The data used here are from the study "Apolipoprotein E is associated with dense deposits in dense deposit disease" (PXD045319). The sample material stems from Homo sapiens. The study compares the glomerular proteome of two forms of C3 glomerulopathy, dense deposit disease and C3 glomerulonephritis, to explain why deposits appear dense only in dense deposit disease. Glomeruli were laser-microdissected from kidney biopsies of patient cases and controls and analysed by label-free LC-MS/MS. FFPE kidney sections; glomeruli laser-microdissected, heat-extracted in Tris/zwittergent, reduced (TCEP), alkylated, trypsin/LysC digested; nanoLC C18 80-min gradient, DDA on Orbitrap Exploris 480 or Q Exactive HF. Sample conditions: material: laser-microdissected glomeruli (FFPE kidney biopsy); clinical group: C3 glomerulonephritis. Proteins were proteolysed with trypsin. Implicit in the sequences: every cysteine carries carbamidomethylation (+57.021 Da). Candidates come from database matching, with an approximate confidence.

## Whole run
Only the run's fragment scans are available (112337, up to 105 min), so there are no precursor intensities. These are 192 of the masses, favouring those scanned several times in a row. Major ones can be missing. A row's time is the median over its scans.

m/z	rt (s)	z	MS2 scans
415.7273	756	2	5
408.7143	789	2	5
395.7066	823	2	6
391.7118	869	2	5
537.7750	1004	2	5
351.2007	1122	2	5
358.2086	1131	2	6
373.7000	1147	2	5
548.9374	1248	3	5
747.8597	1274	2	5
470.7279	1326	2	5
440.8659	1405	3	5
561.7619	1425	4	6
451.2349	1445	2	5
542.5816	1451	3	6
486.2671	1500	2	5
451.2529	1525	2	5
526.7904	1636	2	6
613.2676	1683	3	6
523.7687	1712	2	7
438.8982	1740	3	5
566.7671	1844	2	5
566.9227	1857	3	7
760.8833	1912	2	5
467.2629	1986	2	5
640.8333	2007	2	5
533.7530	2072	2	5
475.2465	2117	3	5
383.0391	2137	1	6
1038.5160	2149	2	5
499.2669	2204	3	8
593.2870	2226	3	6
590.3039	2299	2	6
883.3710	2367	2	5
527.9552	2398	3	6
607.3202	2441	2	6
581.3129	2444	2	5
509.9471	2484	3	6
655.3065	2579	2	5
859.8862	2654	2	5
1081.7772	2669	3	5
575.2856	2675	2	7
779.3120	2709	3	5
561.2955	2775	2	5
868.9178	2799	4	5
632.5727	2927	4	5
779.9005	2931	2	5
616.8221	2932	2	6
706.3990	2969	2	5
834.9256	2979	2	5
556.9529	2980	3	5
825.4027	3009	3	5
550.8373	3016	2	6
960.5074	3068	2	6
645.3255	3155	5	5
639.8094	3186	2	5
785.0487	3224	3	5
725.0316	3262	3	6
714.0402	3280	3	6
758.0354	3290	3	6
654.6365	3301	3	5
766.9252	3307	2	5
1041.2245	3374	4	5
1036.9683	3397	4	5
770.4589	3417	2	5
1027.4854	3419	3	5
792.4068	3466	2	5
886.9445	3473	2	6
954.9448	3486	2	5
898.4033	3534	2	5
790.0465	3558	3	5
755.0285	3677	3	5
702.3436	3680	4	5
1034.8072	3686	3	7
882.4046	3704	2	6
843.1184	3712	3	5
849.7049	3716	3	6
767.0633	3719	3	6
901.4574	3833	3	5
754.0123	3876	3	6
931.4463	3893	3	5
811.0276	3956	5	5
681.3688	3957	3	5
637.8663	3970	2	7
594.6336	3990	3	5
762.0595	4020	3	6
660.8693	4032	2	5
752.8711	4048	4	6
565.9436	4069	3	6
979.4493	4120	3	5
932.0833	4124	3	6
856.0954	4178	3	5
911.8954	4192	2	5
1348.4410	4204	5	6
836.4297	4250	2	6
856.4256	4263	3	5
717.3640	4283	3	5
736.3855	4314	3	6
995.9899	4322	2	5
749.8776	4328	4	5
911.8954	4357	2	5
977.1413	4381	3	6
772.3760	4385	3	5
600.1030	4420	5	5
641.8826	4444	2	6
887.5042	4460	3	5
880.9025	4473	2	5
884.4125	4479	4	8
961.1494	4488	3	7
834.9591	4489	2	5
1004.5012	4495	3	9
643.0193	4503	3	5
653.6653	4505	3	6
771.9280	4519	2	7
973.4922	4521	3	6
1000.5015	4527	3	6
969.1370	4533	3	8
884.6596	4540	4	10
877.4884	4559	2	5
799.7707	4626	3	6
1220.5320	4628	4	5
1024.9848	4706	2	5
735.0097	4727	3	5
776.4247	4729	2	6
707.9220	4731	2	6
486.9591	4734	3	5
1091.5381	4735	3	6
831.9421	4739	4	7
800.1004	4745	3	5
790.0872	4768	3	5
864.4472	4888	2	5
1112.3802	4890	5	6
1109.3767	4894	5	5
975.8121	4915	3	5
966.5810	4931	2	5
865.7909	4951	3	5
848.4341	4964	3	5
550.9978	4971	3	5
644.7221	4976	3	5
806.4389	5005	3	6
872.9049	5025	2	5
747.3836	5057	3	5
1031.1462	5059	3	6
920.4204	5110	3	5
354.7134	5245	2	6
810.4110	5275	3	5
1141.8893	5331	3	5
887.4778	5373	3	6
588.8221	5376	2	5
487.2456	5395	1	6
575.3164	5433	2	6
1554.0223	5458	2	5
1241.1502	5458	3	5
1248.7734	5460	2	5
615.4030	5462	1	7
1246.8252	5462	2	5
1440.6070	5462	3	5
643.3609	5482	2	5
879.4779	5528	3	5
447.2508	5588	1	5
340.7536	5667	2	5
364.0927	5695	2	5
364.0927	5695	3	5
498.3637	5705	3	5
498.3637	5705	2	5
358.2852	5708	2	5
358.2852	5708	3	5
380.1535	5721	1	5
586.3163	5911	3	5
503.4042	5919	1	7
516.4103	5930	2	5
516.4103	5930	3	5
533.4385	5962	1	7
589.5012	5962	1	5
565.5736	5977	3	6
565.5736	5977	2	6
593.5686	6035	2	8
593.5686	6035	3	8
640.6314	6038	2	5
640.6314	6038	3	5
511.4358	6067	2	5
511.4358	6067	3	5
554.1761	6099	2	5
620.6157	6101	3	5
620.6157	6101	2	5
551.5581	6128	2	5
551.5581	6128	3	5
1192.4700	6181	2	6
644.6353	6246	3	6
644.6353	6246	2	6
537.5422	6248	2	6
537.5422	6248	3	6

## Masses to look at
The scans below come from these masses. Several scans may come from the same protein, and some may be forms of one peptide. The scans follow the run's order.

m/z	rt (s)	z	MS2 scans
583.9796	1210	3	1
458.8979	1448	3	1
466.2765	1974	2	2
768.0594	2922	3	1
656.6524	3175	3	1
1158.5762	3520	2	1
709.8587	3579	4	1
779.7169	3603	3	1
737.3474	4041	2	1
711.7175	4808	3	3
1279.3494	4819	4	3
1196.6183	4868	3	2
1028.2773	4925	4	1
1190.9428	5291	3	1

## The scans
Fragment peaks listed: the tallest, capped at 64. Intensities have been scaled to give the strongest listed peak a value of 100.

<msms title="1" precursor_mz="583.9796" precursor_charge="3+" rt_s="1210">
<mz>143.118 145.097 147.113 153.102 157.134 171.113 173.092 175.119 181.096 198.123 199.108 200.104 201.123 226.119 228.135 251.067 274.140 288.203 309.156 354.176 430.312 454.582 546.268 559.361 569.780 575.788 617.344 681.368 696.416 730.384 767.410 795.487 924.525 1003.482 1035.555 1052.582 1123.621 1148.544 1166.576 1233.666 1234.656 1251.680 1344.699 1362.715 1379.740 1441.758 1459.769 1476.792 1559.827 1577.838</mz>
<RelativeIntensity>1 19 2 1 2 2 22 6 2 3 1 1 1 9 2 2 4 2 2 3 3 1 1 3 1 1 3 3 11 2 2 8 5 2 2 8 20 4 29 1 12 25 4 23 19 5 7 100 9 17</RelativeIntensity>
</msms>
Annotated peaks:
175.12,y1
288.20,y2
430.31,y3
559.36,y4
696.42,y5
795.49,y6
924.53,y7
1052.58,y8
1123.62,y9
1251.68,y10
1379.74,y11
1476.79,y12
1577.84,y13
173.09,b2
274.14,b3
1035.56,y8-NH3
1233.67,y10-H2O
1234.66,y10-NH3
617.34,y10-H2O++
1362.72,y11-NH3
681.37,y11-H2O++
1459.77,y12-NH3
730.38,y12-NH3++
1559.83,y13-H2O
145.10,a2
171.11,int TP-CO
181.10,int TP-H2O
198.12,int PQ-CO
199.11,int TP
200.10,int QA
226.12,int PQ
354.18,int PQQ
Likeliest peptide: TATPQQAQEVHEK(me)LR
Confidence: high, 90%
Source protein: Triosephosphate isomerase (TPI1, P60174)

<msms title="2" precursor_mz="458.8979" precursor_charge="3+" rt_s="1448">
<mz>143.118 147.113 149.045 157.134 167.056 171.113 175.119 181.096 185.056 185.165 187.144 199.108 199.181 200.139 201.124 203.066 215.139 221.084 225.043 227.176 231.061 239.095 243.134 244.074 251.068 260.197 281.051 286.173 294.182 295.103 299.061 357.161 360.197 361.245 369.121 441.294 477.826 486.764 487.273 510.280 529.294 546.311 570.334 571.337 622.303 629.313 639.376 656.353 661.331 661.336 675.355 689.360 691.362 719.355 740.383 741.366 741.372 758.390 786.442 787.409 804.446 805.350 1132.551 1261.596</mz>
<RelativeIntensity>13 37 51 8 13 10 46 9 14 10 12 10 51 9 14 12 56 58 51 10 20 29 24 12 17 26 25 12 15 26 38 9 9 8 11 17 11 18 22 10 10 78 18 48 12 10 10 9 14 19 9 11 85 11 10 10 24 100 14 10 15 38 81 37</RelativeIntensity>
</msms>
Annotated peaks:
175.12,y1
546.31,y5
661.34,y6
758.39,y7
486.76,y9++
1132.55,y10
1261.60,y11
243.13,b2
740.38,y7-H2O
741.37,y7-NH3
215.14,a2
Likeliest peptide: LECTLPDGTGRR
Confidence: very high, 99%
Source protein: Nidogen-2 (NID2, Q14112)

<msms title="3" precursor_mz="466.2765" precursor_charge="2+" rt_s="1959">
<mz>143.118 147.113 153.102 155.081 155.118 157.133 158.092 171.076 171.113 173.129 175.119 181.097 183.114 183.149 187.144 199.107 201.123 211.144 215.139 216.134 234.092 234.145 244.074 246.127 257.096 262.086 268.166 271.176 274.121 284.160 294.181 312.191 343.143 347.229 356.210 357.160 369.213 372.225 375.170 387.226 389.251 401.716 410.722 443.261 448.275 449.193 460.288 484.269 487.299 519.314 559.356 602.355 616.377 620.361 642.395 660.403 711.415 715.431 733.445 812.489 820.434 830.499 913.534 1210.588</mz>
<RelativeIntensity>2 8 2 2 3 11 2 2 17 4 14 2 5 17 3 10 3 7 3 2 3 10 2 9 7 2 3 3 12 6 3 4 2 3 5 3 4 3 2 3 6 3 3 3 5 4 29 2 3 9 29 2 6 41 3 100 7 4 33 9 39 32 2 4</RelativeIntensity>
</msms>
Annotated peaks:
147.11,y1
234.15,y2
347.23,y3
448.28,y4
519.31,y5
620.36,y6
733.45,y7
830.50,y8
199.11,b2
312.19,b3
216.13,y2-H2O
602.36,y6-H2O
715.43,y7-H2O
812.49,y8-H2O
181.10,b2-H2O
294.18,b3-H2O
171.11,a2
387.23,int LTAT
Likeliest peptide: TPLTATLSK
Confidence: very high, 99%
Source protein: Immunoglobulin heavy constant alpha 1 (IGHA1, P01876)
Likely also present: LCTVATLR (2+), giving y1 175.12, b2 274.12, b3 375.17, y3 389.25, y4 460.29, y5 559.36, y6 660.40, y7 820.43

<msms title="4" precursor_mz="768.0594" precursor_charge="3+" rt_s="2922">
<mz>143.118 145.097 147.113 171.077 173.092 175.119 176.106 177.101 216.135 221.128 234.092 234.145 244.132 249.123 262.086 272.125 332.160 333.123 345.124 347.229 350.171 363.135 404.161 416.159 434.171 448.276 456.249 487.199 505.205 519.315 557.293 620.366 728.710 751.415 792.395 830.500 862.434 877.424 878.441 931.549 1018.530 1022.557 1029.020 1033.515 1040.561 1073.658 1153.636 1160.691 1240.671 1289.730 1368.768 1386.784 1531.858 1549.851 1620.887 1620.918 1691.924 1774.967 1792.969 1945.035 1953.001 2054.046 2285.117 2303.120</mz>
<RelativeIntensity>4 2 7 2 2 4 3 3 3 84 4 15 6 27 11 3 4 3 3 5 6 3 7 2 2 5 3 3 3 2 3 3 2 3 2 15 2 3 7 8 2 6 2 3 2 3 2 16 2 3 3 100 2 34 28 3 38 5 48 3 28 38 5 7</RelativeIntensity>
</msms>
Relative to scan 3, this peptide measures about 1370.62 Da heavier. The peaks in common include scan 3's y1, y2, y3, y4, y5, y6 and y8.
Annotated peaks:
147.11,y1
234.15,y2
347.23,y3
448.28,y4
519.32,y5
620.37,y6
830.50,y8
931.55,y9
1073.66,y10
1160.69,y11
1289.73,y12
1386.78,y13
1549.85,y14
1620.89,y15
1691.92,y16
1792.97,y17
1953.00,y18
2054.05,y19
249.12,b2
350.17,b3
216.14,y2-H2O
1368.77,y13-H2O
1774.97,y17-H2O
1018.53,y19-H2O++
332.16,b3-H2O
221.13,a2
145.10,int TA-CO
173.09,int TA
234.09,int TC-CO
244.13,int TAA
262.09,int TC
333.12,int CTA
345.12,int TCT-H2O
363.14,int TCT
404.16,int CTAA
434.17,int TCTA
456.25,int PESK(me)
557.29,int PESK(me)T
Likeliest peptide: TFTCTAAYPESK(me)TPLTATLSK
Confidence: high, 90%
Source protein: Immunoglobulin heavy constant alpha 1 (IGHA1, P01876)

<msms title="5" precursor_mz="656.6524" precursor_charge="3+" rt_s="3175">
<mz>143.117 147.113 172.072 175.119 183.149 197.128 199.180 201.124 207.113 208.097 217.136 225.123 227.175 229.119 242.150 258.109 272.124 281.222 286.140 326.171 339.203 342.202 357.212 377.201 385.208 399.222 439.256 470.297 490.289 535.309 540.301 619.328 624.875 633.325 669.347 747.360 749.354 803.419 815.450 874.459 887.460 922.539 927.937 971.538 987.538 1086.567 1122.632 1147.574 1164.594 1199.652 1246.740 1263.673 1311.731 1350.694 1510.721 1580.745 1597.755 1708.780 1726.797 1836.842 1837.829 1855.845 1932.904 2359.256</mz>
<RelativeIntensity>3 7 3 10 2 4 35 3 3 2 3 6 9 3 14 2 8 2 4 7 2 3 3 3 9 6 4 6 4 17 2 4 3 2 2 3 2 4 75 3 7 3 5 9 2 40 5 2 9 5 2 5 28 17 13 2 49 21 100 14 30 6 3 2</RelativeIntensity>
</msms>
Annotated peaks:
175.12,y1
535.31,y4
1164.59,y10
1263.67,y11
1350.69,y12
1510.72,y13
1597.76,y14
1726.80,y15
927.94,y16++
242.15,b2
803.42,y7-NH3
874.46,y8-NH3
987.54,y9-NH3
1147.57,y10-NH3
1708.78,y15-H2O
1836.84,y16-H2O
1837.83,y16-NH3
225.12,b2-NH3
201.12,int LD-CO
229.12,int LD
258.11,int QE
286.14,int GLD
Likeliest peptide: LQESCSVCLAGLDGFRR
Confidence: very high, 99%
Source protein: EMILIN-1 (EMILIN1, Q9Y6C2)
Likely also present: IIDGVPVEITEK (2+), giving y1 147.11, b2 227.18, b3 342.20, y3 377.20, b4 399.22, y4 490.29, y5 619.33, y7 815.45, y9 971.54, y10 1086.57, y11 1199.65

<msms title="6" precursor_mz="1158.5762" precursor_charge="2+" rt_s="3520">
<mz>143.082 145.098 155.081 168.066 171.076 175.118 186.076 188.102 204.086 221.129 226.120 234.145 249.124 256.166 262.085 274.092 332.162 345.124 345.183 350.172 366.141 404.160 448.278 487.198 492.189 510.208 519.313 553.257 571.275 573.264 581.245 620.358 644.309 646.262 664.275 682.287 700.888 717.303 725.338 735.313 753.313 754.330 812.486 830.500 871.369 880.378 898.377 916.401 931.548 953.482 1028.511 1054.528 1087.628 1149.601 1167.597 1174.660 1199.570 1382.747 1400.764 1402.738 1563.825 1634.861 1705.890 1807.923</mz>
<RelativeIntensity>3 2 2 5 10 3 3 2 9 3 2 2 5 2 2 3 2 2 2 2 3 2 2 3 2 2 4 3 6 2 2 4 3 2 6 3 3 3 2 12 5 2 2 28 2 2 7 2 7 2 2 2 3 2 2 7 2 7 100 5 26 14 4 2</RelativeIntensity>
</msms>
Compared with scan 4, this peptide measures about 13.98 Da heavier. Recurring here: scan 4's b2, b3, y2, y4, y5, y6, y8 and y9. Shifted by that mass: scan 4's y10 to 1087.63, y11 to 1174.66, y13 to 1400.76, y14 to 1563.83, y15 to 1634.86.
Annotated peaks:
234.15,y2
448.28,y4
519.31,y5
620.36,y6
830.50,y8
931.55,y9
1087.63,y10
1174.66,y11
1400.76,y13
700.89,y13++
1563.83,y14
1634.86,y15
1705.89,y16
249.12,b2
350.17,b3
510.21,b4
682.29,b6
753.31,b7
916.40,b8
812.49,y8-H2O
1382.75,y13-H2O
332.16,b3-H2O
492.19,b4-H2O
664.28,b6-H2O
735.31,b7-H2O
898.38,b8-H2O
221.13,a2
143.08,int AA
262.09,int TC
404.16,int CTAA
571.28,int PESK(fo)T
Likeliest peptide: TFTCTAAYPESK(fo)TPLTATLSK
Confidence: high, 90%
Source protein: Immunoglobulin heavy constant alpha 1 (IGHA1, P01876)

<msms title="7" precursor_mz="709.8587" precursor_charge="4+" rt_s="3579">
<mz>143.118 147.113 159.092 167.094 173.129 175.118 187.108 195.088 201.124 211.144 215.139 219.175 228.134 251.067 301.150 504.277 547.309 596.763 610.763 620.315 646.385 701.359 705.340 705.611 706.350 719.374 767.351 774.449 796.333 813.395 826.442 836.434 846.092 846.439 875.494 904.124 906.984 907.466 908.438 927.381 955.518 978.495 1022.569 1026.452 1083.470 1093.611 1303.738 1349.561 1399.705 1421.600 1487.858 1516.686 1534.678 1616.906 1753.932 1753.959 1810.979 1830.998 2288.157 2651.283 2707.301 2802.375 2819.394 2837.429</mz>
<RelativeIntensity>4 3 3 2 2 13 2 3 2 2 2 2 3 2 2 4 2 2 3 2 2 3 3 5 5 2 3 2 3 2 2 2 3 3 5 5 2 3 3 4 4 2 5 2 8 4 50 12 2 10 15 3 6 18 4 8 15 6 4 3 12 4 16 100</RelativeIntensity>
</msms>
Annotated peaks:
175.12,y1
504.28,y4
646.39,y5
774.45,y6
875.49,y7
1022.57,y8
1093.61,y9
547.31,y9++
1303.74,y11
1487.86,y13
1616.91,y14
1753.96,y15
1810.98,y16
955.52,y17++
2288.16,y20
846.09,y22+++
2651.28,y23
301.15,b3
796.33,b7
927.38,b8
1026.45,b9
1083.47,b10
610.76,b11++
1349.56,b12
767.35,b14++
1516.69,b14-NH3
705.61,precursor-NH3++++
167.09,int GH-CO
195.09,int GH
211.14,int LP
215.14,int TI
Likeliest peptide: KGDTFSCMVGHEALPLAFTQK(me)TIDR
Confidence: high, 90%
Source protein: Immunoglobulin heavy constant alpha 1 (IGHA1, P01876)

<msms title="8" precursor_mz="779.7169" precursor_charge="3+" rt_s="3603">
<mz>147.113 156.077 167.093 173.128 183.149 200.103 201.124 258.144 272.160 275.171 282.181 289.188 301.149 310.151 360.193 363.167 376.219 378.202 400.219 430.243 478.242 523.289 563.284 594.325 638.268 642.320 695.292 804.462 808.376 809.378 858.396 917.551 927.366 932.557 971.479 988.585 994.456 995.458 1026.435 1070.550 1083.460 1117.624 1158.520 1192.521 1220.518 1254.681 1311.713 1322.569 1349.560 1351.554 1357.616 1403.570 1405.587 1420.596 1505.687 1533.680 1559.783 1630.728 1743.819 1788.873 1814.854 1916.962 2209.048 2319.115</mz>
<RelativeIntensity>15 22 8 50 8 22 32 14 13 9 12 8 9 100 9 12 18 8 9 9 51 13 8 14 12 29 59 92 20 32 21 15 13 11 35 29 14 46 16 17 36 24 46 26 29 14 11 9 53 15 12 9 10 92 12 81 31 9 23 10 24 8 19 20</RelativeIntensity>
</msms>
Relative to scan 7, the neutral mass is about 499.28 Da lighter. Shared peaks include that scan's b3, b8, b9, b10 and b12. Moved by the same mass: that scan's y5 to 147.11 (y1 here), y6 to 275.17 (y2 here), y7 to 376.22 (y3 here), y8 to 523.29 (y4 here), y9 to 594.33 (y5 here).
Annotated peaks:
147.11,y1
275.17,y2
376.22,y3
523.29,y4
594.33,y5
804.46,y7
917.55,y8
988.59,y9
1117.62,y10
1254.68,y11
1311.71,y12
1788.87,y16
2209.05,y20
301.15,b3
927.37,b8
1026.44,b9
1083.46,b10
1220.52,b11
1349.56,b12
1420.60,b13
1533.68,b14
1630.73,b15
1743.82,b16
1814.85,b17
258.14,y2-NH3
1403.57,b13-NH3
1192.52,a11
1505.69,a14
282.18,int ALP
Likeliest peptide: KGDTFSCMVGHEALPLAFTQK
Confidence: very high, 99%
Source protein: Immunoglobulin heavy constant alpha 1 (IGHA1, P01876)

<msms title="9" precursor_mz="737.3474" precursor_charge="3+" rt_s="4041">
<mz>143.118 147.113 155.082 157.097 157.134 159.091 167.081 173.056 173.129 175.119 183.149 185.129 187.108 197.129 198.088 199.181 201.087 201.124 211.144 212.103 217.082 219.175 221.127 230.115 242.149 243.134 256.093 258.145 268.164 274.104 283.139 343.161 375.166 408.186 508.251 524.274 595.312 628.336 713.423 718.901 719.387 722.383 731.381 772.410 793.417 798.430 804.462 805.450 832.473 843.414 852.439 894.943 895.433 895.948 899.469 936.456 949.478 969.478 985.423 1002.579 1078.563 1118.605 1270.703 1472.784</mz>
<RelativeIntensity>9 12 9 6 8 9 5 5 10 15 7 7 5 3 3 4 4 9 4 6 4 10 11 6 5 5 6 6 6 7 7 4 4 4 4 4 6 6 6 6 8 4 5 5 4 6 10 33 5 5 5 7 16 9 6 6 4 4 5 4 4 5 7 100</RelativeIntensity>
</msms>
Annotated peaks:
147.11,y1
524.27,y4
595.31,y5
805.45,y7
1118.61,y10
628.34,y11++
895.43,y16++
173.06,b2
274.10,b3
258.15,y2-H2O
843.41,y15-NH3++
256.09,b3-H2O
Likeliest peptide: GDTFSCMVGHEALPLAFTQ(deam)K
Confidence: high, 85%
Other candidates: anything else (very low, 15%)
Source protein: Immunoglobulin heavy constant alpha 1 (IGHA1, P01876)

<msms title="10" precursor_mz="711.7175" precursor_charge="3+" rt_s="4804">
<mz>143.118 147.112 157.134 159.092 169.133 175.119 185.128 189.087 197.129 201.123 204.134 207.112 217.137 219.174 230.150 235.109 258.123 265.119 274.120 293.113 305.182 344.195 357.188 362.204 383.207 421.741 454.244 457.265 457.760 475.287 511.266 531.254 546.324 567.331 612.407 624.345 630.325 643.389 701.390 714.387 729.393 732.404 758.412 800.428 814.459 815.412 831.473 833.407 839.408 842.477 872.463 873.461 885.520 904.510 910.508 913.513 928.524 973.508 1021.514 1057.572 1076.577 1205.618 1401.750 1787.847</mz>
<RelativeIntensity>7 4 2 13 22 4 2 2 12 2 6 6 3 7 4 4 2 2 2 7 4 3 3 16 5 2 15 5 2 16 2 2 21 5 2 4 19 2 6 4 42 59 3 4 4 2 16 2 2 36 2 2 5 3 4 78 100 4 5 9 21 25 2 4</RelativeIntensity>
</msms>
Annotated peaks:
147.11,y1
204.13,y2
305.18,y3
362.20,y4
475.29,y5
546.32,y6
732.40,y7
831.47,y8
928.52,y9
1057.57,y10
531.25,b4
630.33,b5
729.39,b6
842.48,b7
421.74,b7++
913.51,b8
457.27,b8++
1076.58,b9
1205.62,b10
1401.75,b12
344.20,y4-H2O
714.39,y7-H2O
910.51,y9-H2O
274.12,a2
885.52,a8
157.13,int LA-CO
169.13,int PV-CO
185.13,int LA
197.13,int PV
207.11,int AY-CO
230.15,int SK(me)
235.11,int AY
258.12,int WA
265.12,int YE-CO
293.11,int YE
383.21,int PVW
454.24,int PVWA
567.33,int PVWAI
159.09,W immonium
Likeliest peptide: DWSK(me)VVLAYEPVWAIGTGK
Confidence: moderate, 75%
Other candidates: D(me)WSKVVLAYEPVWAIGTGK (very low, 10%); anything else (very low, 15%)
Source protein: Triosephosphate isomerase (TPI1, P60174)

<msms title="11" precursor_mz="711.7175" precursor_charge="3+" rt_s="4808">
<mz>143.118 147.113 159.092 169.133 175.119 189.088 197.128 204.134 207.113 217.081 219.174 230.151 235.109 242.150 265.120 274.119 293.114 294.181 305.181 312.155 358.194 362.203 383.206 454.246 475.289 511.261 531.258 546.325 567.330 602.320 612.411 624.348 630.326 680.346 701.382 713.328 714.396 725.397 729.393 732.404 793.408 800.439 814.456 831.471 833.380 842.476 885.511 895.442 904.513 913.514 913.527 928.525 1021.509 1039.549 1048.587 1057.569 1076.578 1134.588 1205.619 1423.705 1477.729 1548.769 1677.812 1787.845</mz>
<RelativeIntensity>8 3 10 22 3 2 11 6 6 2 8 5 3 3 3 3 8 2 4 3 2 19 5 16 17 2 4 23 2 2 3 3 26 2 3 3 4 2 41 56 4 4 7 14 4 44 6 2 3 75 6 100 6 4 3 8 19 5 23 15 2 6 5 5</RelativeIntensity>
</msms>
Annotated peaks:
147.11,y1
204.13,y2
305.18,y3
362.20,y4
475.29,y5
546.33,y6
732.40,y7
831.47,y8
928.53,y9
1057.57,y10
531.26,b4
630.33,b5
729.39,b6
842.48,b7
913.51,b8
1076.58,b9
1205.62,b10
714.40,y7-H2O
358.19,y7-NH3++
1039.55,y10-H2O
274.12,a2
1048.59,a9
169.13,int PV-CO
197.13,int PV
207.11,int AY-CO
230.15,int SK(me)
235.11,int AY
242.15,int AIG
265.12,int YE-CO
293.11,int YE
383.21,int PVW
454.25,int PVWA
567.33,int PVWAI
624.35,int PVWAIG
159.09,W immonium
Likeliest peptide: DWSK(me)VVLAYEPVWAIGTGK
Confidence: moderate, 75%
Other candidates: D(me)WSKVVLAYEPVWAIGTGK (very low, 10%); anything else (very low, 15%)
Source protein: Triosephosphate isomerase (TPI1, P60174)

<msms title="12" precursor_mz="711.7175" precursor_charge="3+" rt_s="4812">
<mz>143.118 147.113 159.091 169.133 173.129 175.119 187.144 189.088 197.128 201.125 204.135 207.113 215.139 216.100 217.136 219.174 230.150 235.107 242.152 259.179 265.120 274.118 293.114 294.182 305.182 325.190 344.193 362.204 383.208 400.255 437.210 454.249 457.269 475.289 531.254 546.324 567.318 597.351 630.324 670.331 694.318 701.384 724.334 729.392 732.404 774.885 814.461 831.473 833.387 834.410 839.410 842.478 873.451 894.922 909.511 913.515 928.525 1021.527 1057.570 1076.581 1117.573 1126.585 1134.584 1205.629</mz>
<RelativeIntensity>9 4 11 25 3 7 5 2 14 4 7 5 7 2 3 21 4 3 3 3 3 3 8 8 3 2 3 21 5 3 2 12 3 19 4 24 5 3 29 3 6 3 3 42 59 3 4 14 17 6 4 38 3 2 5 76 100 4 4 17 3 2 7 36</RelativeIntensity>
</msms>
Annotated peaks: no ion series assigned
Likeliest peptide: unidentified

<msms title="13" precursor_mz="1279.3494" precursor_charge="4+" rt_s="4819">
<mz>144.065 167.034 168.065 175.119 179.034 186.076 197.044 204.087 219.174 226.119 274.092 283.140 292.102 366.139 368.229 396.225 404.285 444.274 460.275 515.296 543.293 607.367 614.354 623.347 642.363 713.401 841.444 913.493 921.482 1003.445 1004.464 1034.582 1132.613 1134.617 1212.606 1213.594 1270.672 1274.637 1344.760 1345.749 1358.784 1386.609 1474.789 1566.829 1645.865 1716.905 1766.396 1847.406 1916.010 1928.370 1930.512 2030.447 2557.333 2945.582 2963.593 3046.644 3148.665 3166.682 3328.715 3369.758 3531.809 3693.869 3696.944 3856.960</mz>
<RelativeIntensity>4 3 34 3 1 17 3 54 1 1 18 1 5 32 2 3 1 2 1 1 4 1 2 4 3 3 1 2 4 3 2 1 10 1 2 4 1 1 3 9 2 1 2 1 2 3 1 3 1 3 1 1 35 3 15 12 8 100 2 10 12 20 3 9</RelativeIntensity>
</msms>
Annotated peaks:
175.12,y1
921.48,y8
1034.58,y9
607.37,b5
1132.61,b10
623.35,b11++
1358.78,b12
614.35,b11-H2O++
144.07,HexNAc fragment
168.07,HexNAc-2H2O
186.08,HexNAc-H2O
204.09,HexNAc
366.14,HexHexNAc
1766.40,Y3++
2963.59,Y0
3166.68,Y1
3369.76,Y2
3531.81,Y3
3693.87,Y4
Likeliest peptide: LSLHRPALEDLLLGSEANLTCTLTGLR plus an N-glycan near 2150 Da; its composition is open, taking the precursor as the M+1 isotope peak
Confidence: high, 90%
Source protein: Immunoglobulin heavy constant alpha 1 (IGHA1, P01876) (or a close relative)

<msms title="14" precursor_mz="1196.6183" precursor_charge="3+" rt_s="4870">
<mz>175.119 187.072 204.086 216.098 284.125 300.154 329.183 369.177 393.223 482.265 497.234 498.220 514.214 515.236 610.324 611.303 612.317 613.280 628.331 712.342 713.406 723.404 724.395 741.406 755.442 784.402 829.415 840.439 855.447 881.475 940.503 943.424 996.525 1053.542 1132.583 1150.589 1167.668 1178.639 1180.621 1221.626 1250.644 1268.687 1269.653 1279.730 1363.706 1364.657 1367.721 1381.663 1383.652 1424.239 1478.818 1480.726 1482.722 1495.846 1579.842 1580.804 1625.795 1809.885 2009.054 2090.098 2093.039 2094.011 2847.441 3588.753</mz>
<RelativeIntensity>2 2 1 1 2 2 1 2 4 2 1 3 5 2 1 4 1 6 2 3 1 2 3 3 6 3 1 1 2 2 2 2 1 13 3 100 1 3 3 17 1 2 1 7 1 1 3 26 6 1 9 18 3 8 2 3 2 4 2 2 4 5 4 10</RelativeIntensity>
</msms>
Annotated peaks:
175.12,y1
393.22,y3
784.40,y6
855.45,y7
1053.54,y9
1150.59,y10
1221.63,y11
1381.66,y12
1480.73,y13
1809.89,y16
2847.44,y27
1424.24,y27++
216.10,b2
329.18,b3
628.33,b6
741.41,b7
1268.69,b13
1495.85,b15
940.50,b19++
2009.05,b20
1132.58,y10-H2O
369.18,b4-NH3
497.23,b5-H2O
498.22,b5-NH3
610.32,b6-H2O
611.30,b6-NH3
723.40,b7-H2O
724.40,b7-NH3
881.48,b9-H2O
1180.62,b12-NH3
1478.82,b15-NH3
996.53,b20-NH3++
2090.10,b21-H2O
187.07,int GE
284.13,int PAD
300.15,int LGE
514.21,int PADTE
613.28,int PADTEV
Likeliest peptide: QSLGELIGTLNAAKVPADTEVVCAPPTAYIDFAR
Confidence: very high, 99%
Source protein: Triosephosphate isomerase (TPI1, P60174)

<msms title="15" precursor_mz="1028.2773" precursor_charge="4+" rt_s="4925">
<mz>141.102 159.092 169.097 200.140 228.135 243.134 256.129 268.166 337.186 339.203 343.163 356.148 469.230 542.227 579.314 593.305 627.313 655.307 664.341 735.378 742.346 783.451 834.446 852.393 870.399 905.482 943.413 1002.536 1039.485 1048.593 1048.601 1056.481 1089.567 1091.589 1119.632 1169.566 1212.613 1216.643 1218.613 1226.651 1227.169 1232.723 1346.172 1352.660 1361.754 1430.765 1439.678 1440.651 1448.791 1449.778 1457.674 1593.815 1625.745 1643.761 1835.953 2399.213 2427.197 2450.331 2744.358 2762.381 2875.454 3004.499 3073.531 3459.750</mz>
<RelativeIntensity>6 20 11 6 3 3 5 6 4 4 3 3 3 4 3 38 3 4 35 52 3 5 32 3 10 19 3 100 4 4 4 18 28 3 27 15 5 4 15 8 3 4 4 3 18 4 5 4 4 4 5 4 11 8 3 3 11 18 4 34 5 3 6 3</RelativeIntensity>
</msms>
Annotated peaks:
664.34,y6
735.38,y7
742.35,y19+++
1169.57,y20++
169.10,b2
337.19,b4
141.10,a2
256.13,int PAS
343.16,int GLDG
Likeliest peptide: APAPASAPPGPSEELLRQLEQRLQESCSVCLAGLDGFR at M+3
Confidence: low, 55%
Other candidates: anything else (low, 45%)
Source protein: EMILIN-1 (EMILIN1, Q9Y6C2), if the peptide is right

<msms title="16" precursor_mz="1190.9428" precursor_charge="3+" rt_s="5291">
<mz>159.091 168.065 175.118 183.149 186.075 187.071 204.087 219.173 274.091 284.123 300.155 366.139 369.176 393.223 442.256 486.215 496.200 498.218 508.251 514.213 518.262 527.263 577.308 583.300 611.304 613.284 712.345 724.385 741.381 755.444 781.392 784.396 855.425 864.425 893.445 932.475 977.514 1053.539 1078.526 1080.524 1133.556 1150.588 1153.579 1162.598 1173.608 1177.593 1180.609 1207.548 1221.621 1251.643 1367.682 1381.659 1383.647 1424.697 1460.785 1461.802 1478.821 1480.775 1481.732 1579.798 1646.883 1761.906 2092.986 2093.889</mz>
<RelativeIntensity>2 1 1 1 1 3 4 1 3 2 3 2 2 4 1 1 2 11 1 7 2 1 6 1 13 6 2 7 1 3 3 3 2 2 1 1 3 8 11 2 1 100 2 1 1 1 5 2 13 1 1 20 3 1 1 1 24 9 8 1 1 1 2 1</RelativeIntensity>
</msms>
Relative to scan 14, this peptide measures about 17.03 Da lighter. The peaks in common include scan 14's y1, y3, y6, y9, y10, y11 and y12. Moved by the same mass: scan 14's b6 to 611.30, b7 to 724.39, b13 to 1251.64, b15 to 1478.82.
Annotated peaks:
175.12,y1
393.22,y3
508.25,y4
784.40,y6
855.43,y7
1053.54,y9
527.26,y9++
1150.59,y10
1221.62,y11
1381.66,y12
1579.80,y14
2092.99,y19
1480.78,y28++
369.18,b4
498.22,b5
611.30,b6
724.39,b7
1180.61,b12
1251.64,b13
1478.82,b15
1646.88,b17
1761.91,b18
518.26,y9-H2O++
1133.56,y10-NH3
781.39,y14-H2O++
977.51,b10-H2O
1162.60,b12-H2O
1460.79,b15-H2O
1461.80,b15-NH3
187.07,int GE
284.12,int PAD
300.16,int LGE
514.21,int PADTE
613.28,int PADTEV
Likeliest peptide: (pyro)-QSLGELIGTLNAAKVPADTEVVCAPPTAYIDFAR
Confidence: very high, 99%
Source protein: Triosephosphate isomerase (TPI1, P60174)

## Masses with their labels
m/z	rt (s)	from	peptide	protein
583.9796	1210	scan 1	TATPQQAQEVHEK(me)LR	TPI1
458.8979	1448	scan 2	LECTLPDGTGRR	NID2
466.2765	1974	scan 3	TPLTATLSK	IGHA1
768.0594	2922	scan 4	TFTCTAAYPESK(me)TPLTATLSK	IGHA1
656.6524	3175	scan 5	LQESCSVCLAGLDGFRR	EMILIN1
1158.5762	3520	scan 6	TFTCTAAYPESK(fo)TPLTATLSK	IGHA1
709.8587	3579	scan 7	KGDTFSCMVGHEALPLAFTQK(me)TIDR	IGHA1
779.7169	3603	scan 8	KGDTFSCMVGHEALPLAFTQK	IGHA1
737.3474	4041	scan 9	GDTFSCMVGHEALPLAFTQ(deam)K	IGHA1
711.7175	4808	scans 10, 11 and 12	DWSK(me)VVLAYEPVWAIGTGK (site uncertain)	TPI1
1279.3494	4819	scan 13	LSLHRPALEDLLLGSEANLTCTLTGLR carrying about 2150 Da of N-glycan of unsettled composition, taking the precursor as the M+1 isotope peak	IGHA1 (or a close relative)
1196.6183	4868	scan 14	QSLGELIGTLNAAKVPADTEVVCAPPTAYIDFAR	TPI1
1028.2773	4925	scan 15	APAPASAPPGPSEELLRQLEQRLQESCSVCLAGLDGFR at M+3 (uncertain)	EMILIN1, if the peptide is right
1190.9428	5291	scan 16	(pyro)-QSLGELIGTLNAAKVPADTEVVCAPPTAYIDFAR	TPI1

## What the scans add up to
- Scans 1, 10, 11, 14 and 16: 3 peptides of Triosephosphate isomerase (TPI1, P60174). These scans cover residues 20-53 and 157-190 of its 249 residues.
- Scans 3, 4, 6, 7, 8, 9 and 13: 6 peptides of Immunoglobulin heavy constant alpha 1 (IGHA1, P01876). These scans cover residues 127-153, 201-221 and 307-331 of its 398 residues. 1 of the peptides could also come from a close relative.